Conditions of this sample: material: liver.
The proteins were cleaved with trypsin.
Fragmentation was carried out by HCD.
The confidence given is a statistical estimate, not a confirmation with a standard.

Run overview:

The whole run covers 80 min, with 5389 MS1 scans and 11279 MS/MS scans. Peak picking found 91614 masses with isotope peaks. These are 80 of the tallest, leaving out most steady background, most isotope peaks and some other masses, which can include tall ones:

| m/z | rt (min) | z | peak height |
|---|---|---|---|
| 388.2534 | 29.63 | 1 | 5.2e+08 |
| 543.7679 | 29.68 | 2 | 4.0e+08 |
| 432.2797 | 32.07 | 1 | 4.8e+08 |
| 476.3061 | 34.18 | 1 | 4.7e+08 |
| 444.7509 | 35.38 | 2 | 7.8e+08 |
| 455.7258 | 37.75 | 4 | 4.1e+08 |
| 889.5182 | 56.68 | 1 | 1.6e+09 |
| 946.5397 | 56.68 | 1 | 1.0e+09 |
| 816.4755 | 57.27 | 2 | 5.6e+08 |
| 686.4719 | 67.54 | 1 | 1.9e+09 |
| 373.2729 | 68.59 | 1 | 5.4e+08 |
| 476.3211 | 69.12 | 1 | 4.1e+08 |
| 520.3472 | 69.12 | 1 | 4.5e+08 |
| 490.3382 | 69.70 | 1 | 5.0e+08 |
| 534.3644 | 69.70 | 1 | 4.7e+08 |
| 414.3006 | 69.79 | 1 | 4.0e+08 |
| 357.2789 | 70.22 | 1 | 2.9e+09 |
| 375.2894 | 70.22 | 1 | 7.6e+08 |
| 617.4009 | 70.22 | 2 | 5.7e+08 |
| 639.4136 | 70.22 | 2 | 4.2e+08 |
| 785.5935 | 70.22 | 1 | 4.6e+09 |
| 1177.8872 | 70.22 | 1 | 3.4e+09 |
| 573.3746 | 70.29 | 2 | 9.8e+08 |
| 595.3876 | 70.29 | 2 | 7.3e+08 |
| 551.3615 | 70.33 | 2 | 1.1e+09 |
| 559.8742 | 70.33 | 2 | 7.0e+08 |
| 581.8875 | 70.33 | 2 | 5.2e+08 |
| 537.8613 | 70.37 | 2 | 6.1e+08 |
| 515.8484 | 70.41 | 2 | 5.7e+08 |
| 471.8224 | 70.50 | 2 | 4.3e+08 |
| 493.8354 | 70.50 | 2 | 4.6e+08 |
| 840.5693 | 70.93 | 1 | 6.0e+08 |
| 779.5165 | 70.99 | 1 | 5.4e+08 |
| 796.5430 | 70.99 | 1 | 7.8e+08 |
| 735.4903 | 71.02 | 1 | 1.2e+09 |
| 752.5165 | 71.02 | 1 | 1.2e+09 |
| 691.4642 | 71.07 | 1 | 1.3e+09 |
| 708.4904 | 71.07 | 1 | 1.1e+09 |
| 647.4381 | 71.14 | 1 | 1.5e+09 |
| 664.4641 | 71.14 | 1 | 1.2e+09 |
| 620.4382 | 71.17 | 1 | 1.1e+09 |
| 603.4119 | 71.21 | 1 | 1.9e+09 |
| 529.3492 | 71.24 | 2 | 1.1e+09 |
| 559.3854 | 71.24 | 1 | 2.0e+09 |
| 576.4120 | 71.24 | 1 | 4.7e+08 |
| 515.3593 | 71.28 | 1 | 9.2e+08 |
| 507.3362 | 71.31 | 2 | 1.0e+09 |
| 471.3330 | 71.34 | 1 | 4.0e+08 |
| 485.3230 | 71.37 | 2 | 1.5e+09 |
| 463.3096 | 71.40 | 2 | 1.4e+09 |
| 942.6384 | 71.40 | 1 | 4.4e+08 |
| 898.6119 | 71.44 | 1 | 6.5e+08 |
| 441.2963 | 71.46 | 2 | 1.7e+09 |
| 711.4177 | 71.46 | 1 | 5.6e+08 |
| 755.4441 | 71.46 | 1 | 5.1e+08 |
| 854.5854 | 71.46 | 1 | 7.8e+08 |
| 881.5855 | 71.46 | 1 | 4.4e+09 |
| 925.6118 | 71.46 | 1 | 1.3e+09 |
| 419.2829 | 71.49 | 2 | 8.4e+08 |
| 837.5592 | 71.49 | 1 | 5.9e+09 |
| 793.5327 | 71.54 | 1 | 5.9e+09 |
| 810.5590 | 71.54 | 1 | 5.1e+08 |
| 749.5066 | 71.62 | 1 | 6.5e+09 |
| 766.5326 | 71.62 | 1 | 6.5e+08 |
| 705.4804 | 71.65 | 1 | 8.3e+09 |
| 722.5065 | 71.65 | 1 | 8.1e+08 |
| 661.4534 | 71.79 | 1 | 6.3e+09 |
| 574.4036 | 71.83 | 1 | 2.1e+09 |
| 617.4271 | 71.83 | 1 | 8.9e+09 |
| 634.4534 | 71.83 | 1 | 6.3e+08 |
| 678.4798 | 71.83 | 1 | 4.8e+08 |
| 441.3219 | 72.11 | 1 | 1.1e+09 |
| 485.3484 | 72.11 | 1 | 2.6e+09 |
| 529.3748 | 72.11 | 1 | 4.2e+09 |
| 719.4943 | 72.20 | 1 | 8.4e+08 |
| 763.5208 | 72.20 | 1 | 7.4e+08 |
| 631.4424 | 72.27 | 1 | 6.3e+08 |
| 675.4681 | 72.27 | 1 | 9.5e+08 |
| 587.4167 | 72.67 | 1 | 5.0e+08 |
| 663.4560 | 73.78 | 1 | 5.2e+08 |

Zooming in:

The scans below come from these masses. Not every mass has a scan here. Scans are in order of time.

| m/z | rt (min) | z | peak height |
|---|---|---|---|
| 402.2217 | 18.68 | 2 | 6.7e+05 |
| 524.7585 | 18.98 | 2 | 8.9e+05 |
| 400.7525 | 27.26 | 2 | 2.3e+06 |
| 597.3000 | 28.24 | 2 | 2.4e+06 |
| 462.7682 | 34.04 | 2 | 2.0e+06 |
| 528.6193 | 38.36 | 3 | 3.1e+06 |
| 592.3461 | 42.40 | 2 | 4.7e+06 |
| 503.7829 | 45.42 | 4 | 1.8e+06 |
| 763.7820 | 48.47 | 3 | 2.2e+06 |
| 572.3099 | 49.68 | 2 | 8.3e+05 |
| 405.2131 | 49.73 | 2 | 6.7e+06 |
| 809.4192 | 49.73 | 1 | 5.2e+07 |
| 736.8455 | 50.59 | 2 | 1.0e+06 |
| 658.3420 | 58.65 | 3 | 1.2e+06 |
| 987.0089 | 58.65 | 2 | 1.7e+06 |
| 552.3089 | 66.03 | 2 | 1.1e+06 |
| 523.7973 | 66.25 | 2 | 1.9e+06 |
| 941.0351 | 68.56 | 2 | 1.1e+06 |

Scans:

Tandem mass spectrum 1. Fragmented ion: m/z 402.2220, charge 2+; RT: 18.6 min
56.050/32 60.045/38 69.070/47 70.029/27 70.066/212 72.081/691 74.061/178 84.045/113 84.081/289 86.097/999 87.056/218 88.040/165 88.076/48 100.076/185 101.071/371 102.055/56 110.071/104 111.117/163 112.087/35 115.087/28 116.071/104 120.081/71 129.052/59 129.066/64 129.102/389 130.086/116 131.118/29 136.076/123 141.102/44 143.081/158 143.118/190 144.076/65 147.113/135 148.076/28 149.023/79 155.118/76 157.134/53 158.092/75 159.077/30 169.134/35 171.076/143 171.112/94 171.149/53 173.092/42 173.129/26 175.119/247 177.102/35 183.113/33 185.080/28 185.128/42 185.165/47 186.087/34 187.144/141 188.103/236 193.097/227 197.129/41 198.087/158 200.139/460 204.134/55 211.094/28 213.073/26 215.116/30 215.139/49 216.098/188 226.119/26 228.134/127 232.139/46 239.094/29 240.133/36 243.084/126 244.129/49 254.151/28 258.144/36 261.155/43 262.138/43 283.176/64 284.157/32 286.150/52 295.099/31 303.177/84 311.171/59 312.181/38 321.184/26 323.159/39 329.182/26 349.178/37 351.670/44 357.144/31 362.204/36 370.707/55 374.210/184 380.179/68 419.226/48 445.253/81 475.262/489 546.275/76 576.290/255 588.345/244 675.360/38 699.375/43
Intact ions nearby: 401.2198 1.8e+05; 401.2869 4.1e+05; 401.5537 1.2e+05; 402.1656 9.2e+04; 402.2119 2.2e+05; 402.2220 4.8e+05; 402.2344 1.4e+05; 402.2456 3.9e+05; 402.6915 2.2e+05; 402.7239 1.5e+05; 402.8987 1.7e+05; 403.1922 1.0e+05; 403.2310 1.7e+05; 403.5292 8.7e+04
Fragment assignments:
74.061  imm T
86.097  imm L/I
87.056  a1
112.087  imm R-NH3
158.092  y1-NH3
175.119  y1
188.103  a2
198.087  b2-H2O
215.116  y2-NH3
216.098  b2
226.119  int TAA-H2O
232.139  y2
244.129  int TAA
286.150  y3-NH3
303.177  y3
311.171  b3-H2O
329.182  b3
374.210  y4
475.262  y5
588.345  y6
Possible peptides: {"NTITAAGR": "99%"}

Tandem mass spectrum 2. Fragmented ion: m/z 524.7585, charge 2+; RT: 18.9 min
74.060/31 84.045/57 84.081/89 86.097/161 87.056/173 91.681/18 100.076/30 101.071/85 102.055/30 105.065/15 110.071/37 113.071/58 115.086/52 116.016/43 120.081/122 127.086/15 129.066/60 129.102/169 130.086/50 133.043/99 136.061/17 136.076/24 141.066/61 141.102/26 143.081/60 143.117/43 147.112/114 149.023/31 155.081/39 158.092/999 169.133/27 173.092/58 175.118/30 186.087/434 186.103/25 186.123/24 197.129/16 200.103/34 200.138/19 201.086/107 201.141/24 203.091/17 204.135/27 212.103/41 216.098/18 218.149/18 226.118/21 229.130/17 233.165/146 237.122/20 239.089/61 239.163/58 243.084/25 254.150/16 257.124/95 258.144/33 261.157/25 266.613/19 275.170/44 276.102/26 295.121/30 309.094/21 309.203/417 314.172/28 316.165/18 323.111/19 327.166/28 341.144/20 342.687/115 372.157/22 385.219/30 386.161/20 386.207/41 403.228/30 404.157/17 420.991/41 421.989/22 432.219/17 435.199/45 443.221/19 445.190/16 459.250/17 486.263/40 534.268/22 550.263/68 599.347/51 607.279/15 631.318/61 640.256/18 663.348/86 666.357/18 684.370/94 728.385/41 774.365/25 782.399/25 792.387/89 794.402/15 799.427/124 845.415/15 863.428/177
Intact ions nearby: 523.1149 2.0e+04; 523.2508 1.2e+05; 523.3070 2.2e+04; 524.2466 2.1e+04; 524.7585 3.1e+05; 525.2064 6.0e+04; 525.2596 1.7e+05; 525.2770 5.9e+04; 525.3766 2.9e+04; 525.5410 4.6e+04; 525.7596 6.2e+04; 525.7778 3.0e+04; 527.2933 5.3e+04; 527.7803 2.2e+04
Fragment assignments:
84.045  imm E-H2O
84.081  imm K-NH3
86.097  imm L/I
87.056  a1
101.071  imm Q
102.055  imm E
115.086  int AA-CO
129.102  y1-H2O
130.086  y1-NH3
143.081  int AA
147.112  y1
158.092  a2
173.092  int AE-CO
186.087  b2
201.086  int AE
229.130  a3
257.124  b3
258.144  y2-NH3
275.170  y2
276.102  int M(ox)Q
314.172  int AEL
385.219  y3-H2O
386.207  y3-NH3
403.228  y3
404.157  int M(ox)QQ
432.219  y7^2
486.263  y4-CH4SO
550.263  y4
599.347  y5-CH4SO
663.348  y5
792.387  y6
799.427  y7-CH4SO
845.415  y7-H2O
863.428  y7
Possible peptides: {"(cam)-GAAELM(ox)QQK": "65%", "none of these": "35%"}

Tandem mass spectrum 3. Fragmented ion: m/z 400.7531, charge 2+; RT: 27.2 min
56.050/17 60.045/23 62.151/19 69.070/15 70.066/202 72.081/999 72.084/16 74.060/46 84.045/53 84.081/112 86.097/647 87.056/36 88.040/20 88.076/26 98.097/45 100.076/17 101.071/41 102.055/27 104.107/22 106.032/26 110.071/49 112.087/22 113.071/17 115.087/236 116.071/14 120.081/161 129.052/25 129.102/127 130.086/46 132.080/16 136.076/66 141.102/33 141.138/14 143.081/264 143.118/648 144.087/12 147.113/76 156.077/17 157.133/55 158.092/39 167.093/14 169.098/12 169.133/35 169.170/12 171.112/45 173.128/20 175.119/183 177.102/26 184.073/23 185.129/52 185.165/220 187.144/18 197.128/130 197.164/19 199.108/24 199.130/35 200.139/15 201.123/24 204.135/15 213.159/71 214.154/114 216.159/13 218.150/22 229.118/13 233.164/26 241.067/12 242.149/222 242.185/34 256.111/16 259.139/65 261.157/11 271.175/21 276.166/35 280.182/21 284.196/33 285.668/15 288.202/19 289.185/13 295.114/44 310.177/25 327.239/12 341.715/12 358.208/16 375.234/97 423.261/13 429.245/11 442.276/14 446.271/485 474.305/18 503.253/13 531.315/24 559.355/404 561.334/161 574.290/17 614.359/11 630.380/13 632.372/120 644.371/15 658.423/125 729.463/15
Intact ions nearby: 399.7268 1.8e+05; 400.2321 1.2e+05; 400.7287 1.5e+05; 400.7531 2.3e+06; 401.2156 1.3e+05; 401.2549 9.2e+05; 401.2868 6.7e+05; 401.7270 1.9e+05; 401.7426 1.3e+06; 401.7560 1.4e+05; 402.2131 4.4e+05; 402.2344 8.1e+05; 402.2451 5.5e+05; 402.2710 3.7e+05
Fragment assignments:
72.081  imm V
74.060  imm T
86.097  imm L/I
112.087  imm R-NH3
115.087  a2
143.081  b2
143.118  int AV-CO
144.087  b2 M+1
157.133  int IA-CO
158.092  y1-NH3
171.112  int AV
173.128  int VT-CO
175.119  y1
185.129  int IA
185.165  int VI-CO
201.123  int VT
213.159  int VI
214.154  a3
242.149  b3
259.139  y2-NH3
271.175  y5-H2O^2
276.166  y2
280.182  y5^2
284.196  int AVI
358.208  y3-NH3
375.234  y3
429.245  y4-NH3
446.271  y4
559.355  y5
658.423  y6
729.463  y7
Possible peptides: {"AAVIAVTR": "99%"}

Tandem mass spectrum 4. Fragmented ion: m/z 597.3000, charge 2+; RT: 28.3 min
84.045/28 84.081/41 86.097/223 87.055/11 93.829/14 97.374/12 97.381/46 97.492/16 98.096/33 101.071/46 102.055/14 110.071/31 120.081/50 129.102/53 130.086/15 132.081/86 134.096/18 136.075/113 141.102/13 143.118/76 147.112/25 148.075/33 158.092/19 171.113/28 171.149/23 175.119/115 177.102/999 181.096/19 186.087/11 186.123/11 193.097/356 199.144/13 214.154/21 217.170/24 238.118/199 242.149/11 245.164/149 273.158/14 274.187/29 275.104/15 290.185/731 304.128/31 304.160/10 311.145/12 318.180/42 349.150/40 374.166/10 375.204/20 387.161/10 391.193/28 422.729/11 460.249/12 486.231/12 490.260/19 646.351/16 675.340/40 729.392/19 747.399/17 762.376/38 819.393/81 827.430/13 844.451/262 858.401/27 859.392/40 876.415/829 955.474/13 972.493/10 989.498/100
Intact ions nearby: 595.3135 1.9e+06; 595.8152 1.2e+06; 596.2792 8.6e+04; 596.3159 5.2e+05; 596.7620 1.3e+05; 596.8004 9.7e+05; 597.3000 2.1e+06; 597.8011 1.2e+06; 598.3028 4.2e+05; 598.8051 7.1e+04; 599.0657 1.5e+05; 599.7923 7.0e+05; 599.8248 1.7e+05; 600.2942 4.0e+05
Fragment assignments:
84.045  imm E-H2O
86.097  imm L/I
101.071  imm Q
102.055  imm E
120.081  imm F
143.118  int IG-CO
158.092  y1-NH3
171.113  int IG
175.119  y1
177.102  a1
186.087  int GQ
290.185  a2
304.160  y2
318.180  b2
374.166  y3-NH3
375.204  b3
391.193  y3
490.260  y4
675.340  y6
762.376  y7
819.393  y8
858.401  y9-H2O
859.392  y9-NH3
876.415  y9
989.498  y10
Possible peptides: {"(cam)-FIGGSGQVSER": "85%", "none of these": "15%"}

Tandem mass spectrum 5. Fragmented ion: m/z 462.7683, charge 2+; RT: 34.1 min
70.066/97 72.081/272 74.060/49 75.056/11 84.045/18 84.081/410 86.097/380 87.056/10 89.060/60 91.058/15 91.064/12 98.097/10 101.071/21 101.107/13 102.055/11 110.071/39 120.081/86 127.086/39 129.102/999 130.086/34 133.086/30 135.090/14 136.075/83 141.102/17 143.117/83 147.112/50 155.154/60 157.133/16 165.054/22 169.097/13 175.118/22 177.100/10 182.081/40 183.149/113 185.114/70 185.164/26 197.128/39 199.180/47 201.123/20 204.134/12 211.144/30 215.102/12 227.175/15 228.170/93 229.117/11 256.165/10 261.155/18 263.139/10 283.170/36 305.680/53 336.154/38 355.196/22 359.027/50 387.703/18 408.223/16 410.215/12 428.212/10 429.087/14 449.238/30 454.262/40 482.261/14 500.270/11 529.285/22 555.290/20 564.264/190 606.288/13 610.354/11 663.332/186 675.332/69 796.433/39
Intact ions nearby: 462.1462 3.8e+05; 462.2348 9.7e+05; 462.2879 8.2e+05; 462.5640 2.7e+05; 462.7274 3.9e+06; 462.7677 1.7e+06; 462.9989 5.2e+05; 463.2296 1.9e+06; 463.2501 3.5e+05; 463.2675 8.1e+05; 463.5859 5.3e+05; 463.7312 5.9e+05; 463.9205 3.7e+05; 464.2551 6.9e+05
Fragment assignments:
84.081  imm K-NH3
86.097  imm L/I
101.107  a1
120.081  imm F
129.102  y1-H2O
130.086  y1-NH3
147.112  y1
169.097  b2-NH3
408.223  y4
454.262  precursor-NH3^2
555.290  y5
796.433  y8
Possible peptides: {"KGAIFGGFK": "65%", "none of these": "35%"}

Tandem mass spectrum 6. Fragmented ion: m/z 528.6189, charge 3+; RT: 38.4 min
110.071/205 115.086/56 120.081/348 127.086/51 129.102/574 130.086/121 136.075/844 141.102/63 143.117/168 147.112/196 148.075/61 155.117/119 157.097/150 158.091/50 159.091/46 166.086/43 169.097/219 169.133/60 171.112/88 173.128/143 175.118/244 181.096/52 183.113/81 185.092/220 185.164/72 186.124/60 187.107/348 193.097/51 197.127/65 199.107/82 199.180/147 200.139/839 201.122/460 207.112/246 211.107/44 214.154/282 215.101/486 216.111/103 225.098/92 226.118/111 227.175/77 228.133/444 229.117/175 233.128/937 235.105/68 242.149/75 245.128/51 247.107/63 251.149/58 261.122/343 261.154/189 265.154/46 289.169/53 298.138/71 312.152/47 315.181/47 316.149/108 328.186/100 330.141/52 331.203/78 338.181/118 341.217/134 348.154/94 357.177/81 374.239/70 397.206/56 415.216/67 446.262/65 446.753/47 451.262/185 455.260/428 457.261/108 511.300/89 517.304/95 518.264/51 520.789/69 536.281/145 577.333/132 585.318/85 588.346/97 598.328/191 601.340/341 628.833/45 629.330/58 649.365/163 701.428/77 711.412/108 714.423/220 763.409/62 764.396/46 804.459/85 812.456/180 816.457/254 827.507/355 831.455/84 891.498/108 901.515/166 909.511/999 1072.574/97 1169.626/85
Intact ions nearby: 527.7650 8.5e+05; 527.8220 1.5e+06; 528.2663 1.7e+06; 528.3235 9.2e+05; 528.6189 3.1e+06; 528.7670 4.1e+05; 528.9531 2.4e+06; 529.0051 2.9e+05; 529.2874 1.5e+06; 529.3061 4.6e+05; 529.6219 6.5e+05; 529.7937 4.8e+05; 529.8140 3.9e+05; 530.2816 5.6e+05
Fragment assignments:
110.071  imm H
129.102  y1-H2O
130.086  y1-NH3
136.075  imm Y
147.112  y1
187.107  a2
215.101  b2
261.154  y2
298.138  int DLS-H2O
316.149  int DLS
328.186  b3
330.141  int SPY-H2O
338.181  int ISH
348.154  int SPY
374.239  y3
397.206  b4-H2O
415.216  b4
451.262  int ISHI
455.260  y8^2
511.300  y4
536.281  int PTISH
585.318  y10^2
598.328  y5
628.833  y11^2
629.330  y11^2 M+1
649.365  int PTISHI
711.412  y6
812.456  y7
891.498  y8-H2O
909.511  y8
1072.574  y9
1169.626  y10
Possible peptides: {"VDLSPYPTISHINK": "99%"}

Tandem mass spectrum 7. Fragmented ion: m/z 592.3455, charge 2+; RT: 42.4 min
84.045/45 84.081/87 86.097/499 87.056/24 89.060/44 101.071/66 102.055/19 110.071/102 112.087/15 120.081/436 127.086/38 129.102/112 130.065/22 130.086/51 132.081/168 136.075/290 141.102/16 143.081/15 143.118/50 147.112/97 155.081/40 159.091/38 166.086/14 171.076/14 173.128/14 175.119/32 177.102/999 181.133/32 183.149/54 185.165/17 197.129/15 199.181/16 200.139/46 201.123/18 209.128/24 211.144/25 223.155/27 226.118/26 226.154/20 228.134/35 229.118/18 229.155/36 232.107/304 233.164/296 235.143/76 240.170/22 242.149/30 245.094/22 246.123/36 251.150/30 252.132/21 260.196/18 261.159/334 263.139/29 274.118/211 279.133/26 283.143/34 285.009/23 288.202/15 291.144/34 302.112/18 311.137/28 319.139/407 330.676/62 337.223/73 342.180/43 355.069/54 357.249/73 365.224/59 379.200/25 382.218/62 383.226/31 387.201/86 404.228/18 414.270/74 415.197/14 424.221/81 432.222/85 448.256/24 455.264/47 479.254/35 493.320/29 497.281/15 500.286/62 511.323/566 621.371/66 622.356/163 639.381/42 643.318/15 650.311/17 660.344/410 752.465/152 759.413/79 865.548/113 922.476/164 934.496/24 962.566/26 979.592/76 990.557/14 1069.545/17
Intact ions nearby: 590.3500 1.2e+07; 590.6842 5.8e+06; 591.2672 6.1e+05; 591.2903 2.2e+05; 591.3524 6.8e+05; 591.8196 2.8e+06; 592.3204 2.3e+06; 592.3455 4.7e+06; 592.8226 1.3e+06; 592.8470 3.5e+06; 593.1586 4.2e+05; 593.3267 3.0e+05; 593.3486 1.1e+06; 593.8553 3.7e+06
Fragment assignments:
84.045  imm Q-NH3
84.081  imm K-NH3
86.097  imm L/I
87.056  imm N
101.071  imm Q
120.081  imm F
127.086  int PG-CO
129.102  y1-H2O
130.086  y1-NH3
147.112  y1
155.081  int PG
177.102  a1
183.149  int PI-CO
200.139  int NI-CO
211.144  int PI
226.118  int QP
228.134  int NI
242.149  int IQ
252.132  int PGP
260.196  y2
291.144  a2
302.112  b2-NH3
319.139  b2
357.249  y3
404.228  a3
414.270  y4
415.197  b3-NH3
432.222  b3
511.323  y5
622.356  y6-NH3
639.381  y6
752.465  y7
865.548  y8
962.566  y9-NH3
979.592  y9
Possible peptides: {"(cam)-FNIIQPGPIK": "85%", "none of these": "15%"}

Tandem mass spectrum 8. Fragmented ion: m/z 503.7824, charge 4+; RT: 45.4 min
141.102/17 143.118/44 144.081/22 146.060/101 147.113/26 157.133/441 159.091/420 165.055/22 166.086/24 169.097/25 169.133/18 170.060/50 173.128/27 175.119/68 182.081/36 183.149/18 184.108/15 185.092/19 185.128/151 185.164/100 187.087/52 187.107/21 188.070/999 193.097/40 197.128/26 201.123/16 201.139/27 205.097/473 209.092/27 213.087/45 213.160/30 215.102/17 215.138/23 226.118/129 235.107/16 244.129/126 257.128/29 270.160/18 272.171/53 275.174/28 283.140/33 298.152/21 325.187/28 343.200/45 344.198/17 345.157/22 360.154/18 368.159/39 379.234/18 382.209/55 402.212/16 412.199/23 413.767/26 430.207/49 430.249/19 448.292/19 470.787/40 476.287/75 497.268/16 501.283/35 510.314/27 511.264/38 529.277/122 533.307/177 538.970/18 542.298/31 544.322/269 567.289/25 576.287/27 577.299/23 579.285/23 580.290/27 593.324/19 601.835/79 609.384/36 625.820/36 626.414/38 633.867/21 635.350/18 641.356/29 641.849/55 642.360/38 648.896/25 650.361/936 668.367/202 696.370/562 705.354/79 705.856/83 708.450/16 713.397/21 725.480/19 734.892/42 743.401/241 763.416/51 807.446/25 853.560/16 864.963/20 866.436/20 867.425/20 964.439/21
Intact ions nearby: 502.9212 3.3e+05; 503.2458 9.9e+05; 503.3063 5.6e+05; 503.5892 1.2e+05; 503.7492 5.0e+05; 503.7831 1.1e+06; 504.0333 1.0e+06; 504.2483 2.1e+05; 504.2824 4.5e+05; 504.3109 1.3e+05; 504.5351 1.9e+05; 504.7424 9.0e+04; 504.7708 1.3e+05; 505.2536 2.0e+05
Fragment assignments:
157.133  a2
159.091  imm W
173.128  int TV-CO
175.119  y1
185.092  int PD-CO
185.128  b2
185.164  int LV-CO
187.107  int VD-CO
201.123  int TV
213.087  int PD
213.160  int LV
215.102  int VD
244.129  int DK
272.171  y2
343.200  int VDK
360.154  int PDF
413.767  y7^2
430.207  int DKW
470.787  y8^2
510.314  y4-NH3
529.277  int VDKW
544.322  y9^2
593.324  y10-NH3^2
601.835  y10^2
609.384  y5-NH3
626.414  y5
641.356  y11-H2O^2
641.849  y11-NH3^2
650.361  y11^2
696.370  b6-NH3
708.450  y6-NH3
713.397  b6
725.480  y6
734.892  y12-NH3^2
807.446  y13^2
864.963  y14^2
Possible peptides: {"ALVDKWPDFNTVVVRPR": "99%"}

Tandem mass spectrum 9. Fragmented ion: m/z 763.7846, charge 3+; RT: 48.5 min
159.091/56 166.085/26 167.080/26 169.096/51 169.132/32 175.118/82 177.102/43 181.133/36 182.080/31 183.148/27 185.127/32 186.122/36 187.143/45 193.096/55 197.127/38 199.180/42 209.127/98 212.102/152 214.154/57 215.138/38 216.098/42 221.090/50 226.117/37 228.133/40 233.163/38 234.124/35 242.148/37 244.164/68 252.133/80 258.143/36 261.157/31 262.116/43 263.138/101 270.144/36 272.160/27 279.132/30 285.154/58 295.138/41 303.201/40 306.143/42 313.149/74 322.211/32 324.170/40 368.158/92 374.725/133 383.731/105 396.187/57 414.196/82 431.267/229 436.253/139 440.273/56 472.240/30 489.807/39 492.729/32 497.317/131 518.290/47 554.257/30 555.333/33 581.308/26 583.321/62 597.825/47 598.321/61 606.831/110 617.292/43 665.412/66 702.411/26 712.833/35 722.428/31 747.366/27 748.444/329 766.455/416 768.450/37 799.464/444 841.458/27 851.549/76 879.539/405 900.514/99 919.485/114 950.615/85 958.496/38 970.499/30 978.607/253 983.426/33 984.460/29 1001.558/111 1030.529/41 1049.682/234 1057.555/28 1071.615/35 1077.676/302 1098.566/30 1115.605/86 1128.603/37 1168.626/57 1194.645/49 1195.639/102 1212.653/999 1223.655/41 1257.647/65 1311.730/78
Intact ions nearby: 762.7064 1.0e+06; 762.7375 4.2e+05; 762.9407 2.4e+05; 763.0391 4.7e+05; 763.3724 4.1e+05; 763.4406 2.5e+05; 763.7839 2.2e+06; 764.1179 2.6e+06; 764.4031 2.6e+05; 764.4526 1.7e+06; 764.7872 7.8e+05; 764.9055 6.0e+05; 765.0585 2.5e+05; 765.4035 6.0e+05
Fragment assignments:
169.096  int PA
169.132  int VP-CO
175.118  y1
185.127  int AL
187.143  int TI-CO
197.127  int VP
209.127  y3^2
212.102  int PN
215.138  int TI
216.098  int NT
252.133  int PAT-H2O
270.144  int PAT
295.138  int PNT-H2O
313.149  int PNT
374.725  b7-H2O^2
383.731  b7^2
414.196  int PNTT
431.267  b8-H2O^2
440.273  b8^2
489.807  b9^2
497.317  b4
518.290  y4
597.825  y11-H2O^2
598.321  y11-NH3^2
606.831  y11^2
665.412  b6
702.411  y6
748.444  b7-H2O
766.455  b7
799.464  y7
851.549  a8
879.539  b8
900.514  y8
950.615  a9
978.607  b9
1001.558  y9
1049.682  a10
1077.676  b10
1115.605  y10
1194.645  y11-H2O
1195.639  y11-NH3
1212.653  y11
1311.730  y12
Possible peptides: {"(cam)-RLGIPATIVVPNTTPALTIER": "65%", "none of these": "35%"}

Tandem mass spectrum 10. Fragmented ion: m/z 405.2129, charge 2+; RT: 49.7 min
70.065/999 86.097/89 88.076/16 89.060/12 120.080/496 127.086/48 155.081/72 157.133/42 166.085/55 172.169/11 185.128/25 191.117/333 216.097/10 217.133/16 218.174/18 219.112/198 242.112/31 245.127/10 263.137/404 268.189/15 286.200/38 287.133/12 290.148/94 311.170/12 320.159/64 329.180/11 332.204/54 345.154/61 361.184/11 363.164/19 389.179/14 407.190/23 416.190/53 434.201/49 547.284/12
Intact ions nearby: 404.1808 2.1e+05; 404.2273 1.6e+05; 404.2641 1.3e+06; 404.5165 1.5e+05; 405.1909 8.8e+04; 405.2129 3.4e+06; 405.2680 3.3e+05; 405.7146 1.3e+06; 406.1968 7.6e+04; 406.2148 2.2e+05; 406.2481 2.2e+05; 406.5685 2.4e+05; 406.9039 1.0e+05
Fragment assignments:
70.065  imm P
86.097  imm L/I
120.080  imm F
127.086  int GP-CO
155.081  int GP
157.133  int AI-CO
166.085  y1
185.128  int AI
191.117  a2
219.112  b2
242.112  int SGP
245.127  y2-H2O
263.137  y2
290.148  b3
320.159  y3
329.180  int AISG
389.179  y4-H2O
407.190  y4
547.284  b6
Possible peptides: {"AFAISGPF": "99%"}

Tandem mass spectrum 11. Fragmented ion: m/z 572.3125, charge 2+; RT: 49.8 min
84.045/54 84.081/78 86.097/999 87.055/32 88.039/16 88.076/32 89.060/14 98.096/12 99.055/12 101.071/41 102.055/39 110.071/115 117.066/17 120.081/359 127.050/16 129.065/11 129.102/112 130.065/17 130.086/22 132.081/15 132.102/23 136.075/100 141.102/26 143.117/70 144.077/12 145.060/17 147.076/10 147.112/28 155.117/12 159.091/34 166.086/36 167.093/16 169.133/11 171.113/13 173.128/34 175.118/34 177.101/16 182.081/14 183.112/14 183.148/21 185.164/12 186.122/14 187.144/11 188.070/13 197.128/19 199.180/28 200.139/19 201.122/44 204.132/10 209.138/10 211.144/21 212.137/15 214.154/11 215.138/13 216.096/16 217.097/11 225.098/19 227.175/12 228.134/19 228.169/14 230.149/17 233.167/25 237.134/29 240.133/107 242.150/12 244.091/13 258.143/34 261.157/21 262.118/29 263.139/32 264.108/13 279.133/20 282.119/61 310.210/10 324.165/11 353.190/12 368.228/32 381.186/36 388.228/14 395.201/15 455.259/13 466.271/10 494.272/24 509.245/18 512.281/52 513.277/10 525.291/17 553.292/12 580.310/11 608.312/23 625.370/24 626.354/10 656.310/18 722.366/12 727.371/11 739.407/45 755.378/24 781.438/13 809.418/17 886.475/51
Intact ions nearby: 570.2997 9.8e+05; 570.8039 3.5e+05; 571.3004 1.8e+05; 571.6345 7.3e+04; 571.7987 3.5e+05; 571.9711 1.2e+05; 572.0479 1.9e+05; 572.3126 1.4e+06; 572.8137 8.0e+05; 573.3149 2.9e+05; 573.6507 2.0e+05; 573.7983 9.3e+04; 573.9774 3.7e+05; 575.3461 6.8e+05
Fragment assignments:
86.097  imm L/I
87.055  imm N
110.071  imm H
117.066  a2
120.081  imm F
127.050  b2-H2O
132.102  y1
143.117  int LG-CO
145.060  b2
171.113  int LG
173.128  int SI-CO
183.112  int SI-H2O
200.139  int NL-CO
201.122  int SI
209.138  int HV-CO
225.098  int SH
228.134  int NL
230.149  a3
237.134  int HV
240.133  b3-H2O
258.143  b3
261.157  int IF
262.118  int FN
264.108  int GSH-H2O
282.119  int GSH
324.165  int SHV
368.228  y3
381.186  int GSHV
395.201  int LGSH
455.259  y4
494.272  y5-H2O
512.281  y5
625.370  y6
739.407  y7
886.475  y8
Possible peptides: {"GSIFNLGSHVL": "95%"}

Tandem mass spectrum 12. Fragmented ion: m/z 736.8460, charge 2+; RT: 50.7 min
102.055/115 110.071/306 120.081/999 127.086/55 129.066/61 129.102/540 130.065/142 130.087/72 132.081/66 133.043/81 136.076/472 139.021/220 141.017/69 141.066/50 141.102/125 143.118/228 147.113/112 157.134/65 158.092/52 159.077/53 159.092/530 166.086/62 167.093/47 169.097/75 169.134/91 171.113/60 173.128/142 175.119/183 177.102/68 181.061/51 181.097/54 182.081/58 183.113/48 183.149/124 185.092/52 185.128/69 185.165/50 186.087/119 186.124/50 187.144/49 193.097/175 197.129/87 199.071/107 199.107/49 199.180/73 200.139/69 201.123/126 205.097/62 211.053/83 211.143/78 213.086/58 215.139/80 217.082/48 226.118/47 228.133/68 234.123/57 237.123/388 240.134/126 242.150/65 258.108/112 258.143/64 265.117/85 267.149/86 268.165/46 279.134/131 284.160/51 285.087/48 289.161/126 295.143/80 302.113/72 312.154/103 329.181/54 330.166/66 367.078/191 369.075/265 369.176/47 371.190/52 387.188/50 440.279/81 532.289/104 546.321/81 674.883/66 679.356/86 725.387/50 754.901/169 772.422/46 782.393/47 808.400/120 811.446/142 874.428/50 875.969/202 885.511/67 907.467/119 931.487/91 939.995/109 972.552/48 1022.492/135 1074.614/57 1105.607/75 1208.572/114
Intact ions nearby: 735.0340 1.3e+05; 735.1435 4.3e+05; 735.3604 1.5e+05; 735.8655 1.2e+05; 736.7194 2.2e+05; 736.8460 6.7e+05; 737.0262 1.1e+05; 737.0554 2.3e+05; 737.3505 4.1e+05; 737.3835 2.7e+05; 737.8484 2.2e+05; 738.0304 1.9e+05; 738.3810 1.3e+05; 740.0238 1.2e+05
Fragment assignments:
102.055  imm E
120.081  imm F
136.076  imm Y
159.092  imm W
182.081  y1
237.123  a2
265.117  b2
279.134  y2
532.289  y4
679.356  y5
808.400  y6
907.467  y7
1022.492  y8
1208.572  y9
Possible peptides: {"TYWDVEFPRPY": "98%"}

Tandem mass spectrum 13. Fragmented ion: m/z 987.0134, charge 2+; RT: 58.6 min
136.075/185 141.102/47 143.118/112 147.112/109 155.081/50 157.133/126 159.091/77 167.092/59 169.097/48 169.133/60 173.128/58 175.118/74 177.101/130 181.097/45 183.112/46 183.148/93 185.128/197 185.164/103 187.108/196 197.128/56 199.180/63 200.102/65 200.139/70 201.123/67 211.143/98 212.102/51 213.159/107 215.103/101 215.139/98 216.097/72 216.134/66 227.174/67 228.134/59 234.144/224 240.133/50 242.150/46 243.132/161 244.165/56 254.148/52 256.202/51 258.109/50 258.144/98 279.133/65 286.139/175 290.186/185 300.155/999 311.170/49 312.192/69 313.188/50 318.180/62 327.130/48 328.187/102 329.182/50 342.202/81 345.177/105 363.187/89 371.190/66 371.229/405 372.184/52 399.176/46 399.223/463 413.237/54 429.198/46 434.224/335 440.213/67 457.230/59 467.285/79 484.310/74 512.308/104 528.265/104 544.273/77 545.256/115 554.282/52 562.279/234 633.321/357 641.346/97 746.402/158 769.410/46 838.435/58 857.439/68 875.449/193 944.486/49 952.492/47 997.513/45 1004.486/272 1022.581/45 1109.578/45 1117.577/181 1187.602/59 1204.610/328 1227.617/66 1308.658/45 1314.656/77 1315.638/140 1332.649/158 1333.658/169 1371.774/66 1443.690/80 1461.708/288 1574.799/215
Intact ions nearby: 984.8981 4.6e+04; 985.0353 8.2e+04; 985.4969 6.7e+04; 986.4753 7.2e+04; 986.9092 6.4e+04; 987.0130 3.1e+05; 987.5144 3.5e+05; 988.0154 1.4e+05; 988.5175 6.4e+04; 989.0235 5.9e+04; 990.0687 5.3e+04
Fragment assignments:
147.112  y1
157.133  a2
173.128  int SL-CO
183.112  int SL-H2O
185.128  b2
185.164  int VL-CO
187.108  int DV-CO
200.102  int AQ
201.123  int SL
213.159  int VL
215.103  int DV
215.139  int LE-CO
216.097  int QS
216.134  y2-H2O
234.144  y2
243.132  int LE
258.109  int EQ
286.139  int ADV
300.155  b3
311.170  int QSL-H2O
313.188  int LAQ
328.187  int DVL
329.182  int QSL
342.202  int VLE
345.177  y3-H2O
363.187  y3
371.190  int LEQ
371.229  a4
399.223  b4
434.224  y4
457.230  int DVLE
484.310  a5
512.308  b5
544.273  y5-H2O
545.256  y5-NH3
562.279  y5
633.321  y6
641.346  b6
746.402  y7
769.410  b7
838.435  b8-H2O
857.439  y8-H2O
875.449  y8
952.492  b9-NH3
1004.486  y9
1117.577  y10
1204.610  y11
1227.617  b11
1314.656  y12-H2O
1315.638  y12-NH3
1332.649  y12
1333.658  y12 M+1
1443.690  y13-H2O
1461.708  y13
1574.799  y14
Possible peptides: {"LADVLEQSLEELAQAESK": "90%"}

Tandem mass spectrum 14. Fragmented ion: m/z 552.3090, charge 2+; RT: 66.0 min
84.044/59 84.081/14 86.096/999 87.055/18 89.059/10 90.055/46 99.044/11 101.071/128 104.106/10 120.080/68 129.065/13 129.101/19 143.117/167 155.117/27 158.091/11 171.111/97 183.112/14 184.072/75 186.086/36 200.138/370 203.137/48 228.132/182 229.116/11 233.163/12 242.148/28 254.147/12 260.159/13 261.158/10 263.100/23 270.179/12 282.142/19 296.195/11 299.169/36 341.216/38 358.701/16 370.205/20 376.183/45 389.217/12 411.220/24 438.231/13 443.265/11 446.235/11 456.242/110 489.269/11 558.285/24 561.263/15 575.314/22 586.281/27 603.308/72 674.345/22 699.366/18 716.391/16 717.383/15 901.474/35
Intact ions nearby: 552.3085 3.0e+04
Fragment assignments:
84.044  imm Q-NH3
86.096  imm L/I
87.055  a1
90.055  y1
101.071  imm Q
120.080  imm F
143.117  int GL-CO
158.091  int QG-CO
171.111  int GL
186.086  int QG
200.138  a2
203.137  y2
228.132  b2
229.116  int LD
233.163  int FL-CO
242.148  y3-H2O
260.159  y3
261.158  int FL
263.100  int DF
299.169  int LQG
341.216  b3
370.205  y4-H2O
376.183  int LDF
389.217  int FLQ
438.231  b4-H2O
446.235  int FLQG
456.242  b4
489.269  int LLDF
575.314  a5
603.308  b5
716.391  b6
901.474  b8
Possible peptides: {"(cam)-GLLDFLQGLA": "65%", "none of these": "35%"}

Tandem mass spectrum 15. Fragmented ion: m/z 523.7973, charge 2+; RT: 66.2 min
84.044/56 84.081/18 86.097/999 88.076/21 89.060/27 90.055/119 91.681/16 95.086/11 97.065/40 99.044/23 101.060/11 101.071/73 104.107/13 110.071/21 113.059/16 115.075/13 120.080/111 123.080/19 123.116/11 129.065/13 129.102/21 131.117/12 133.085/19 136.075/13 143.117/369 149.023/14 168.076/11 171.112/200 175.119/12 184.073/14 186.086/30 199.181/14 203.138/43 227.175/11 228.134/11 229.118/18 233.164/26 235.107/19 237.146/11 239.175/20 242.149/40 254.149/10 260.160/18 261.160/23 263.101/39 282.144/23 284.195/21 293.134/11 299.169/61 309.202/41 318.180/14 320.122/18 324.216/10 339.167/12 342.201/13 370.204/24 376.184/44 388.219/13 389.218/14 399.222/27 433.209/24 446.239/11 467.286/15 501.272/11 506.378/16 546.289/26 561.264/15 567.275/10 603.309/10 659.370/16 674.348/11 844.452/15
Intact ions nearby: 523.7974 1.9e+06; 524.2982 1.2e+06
Fragment assignments:
84.044  imm Q-NH3
86.097  imm L/I
90.055  y1
101.071  imm Q
120.080  imm F
143.117  a2
171.112  b2
186.086  int QG
199.181  int LL-CO
203.138  y2
227.175  int LL
229.118  int LD
233.164  int FL-CO
235.107  int DF-CO
242.149  y3-H2O
260.160  y3
261.160  int FL
263.101  int DF
284.195  b3
299.169  int LQG
342.201  int LLD
370.204  y4-H2O
376.184  int LDF
388.219  y4
389.218  int FLQ
399.222  b4
446.239  int FLQG
546.289  b5
659.370  b6
844.452  b8
Possible peptides: {"GLLDFLQGLA": "99%"}

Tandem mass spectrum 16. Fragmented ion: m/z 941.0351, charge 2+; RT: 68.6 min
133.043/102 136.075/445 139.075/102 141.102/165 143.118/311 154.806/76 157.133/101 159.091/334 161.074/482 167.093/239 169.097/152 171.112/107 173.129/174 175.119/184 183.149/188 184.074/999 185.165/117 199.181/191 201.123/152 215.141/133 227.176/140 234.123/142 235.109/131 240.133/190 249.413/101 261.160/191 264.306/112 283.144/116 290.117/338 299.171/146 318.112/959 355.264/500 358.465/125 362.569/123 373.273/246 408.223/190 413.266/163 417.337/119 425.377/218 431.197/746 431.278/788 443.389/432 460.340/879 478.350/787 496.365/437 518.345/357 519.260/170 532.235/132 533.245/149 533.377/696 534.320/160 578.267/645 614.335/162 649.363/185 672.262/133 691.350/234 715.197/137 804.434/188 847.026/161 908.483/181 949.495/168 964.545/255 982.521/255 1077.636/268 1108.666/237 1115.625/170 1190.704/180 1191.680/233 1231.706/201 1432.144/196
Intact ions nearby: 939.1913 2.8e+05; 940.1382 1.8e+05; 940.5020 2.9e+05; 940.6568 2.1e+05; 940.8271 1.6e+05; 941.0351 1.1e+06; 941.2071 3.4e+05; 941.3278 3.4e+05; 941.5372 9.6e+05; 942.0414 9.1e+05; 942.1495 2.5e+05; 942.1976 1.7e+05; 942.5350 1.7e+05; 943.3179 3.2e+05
Fragment assignments:
161.074  a1
290.117  a2
318.112  b2
408.223  y3
431.197  b3
519.260  y4-NH3
578.267  b4
649.363  y5
691.350  b5
804.434  b6
964.545  y8
1077.636  y9
1190.704  y10
Possible peptides: {"(cam)-MELFLILTTILQNFK": "75%", "none of these": "25%"}

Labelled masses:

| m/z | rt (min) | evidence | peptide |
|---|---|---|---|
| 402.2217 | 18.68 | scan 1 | NTITAAGR |
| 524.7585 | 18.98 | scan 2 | (cam)-GAAELM(ox)QQK (uncertain) |
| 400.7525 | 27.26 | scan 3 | AAVIAVTR |
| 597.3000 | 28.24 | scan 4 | (cam)-FIGGSGQVSER |
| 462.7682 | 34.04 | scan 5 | KGAIFGGFK (uncertain) |
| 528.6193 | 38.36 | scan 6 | VDLSPYPTISHINK |
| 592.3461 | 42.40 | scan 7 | (cam)-FNIIQPGPIK |
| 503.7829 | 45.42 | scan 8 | ALVDKWPDFNTVVVRPR |
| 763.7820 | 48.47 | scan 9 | (cam)-RLGIPATIVVPNTTPALTIER (uncertain) |
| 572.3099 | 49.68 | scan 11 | GSIFNLGSHVL |
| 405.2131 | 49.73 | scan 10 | AFAISGPF |
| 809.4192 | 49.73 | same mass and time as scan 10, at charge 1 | AFAISGPF |
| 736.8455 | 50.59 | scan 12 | TYWDVEFPRPY |
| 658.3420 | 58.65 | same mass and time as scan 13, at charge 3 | LADVLEQSLEELAQAESK |
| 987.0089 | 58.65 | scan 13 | LADVLEQSLEELAQAESK |
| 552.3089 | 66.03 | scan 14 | (cam)-GLLDFLQGLA (uncertain) |
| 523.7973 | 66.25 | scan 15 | GLLDFLQGLA |
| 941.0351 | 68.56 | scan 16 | (cam)-MELFLILTTILQNFK (uncertain) |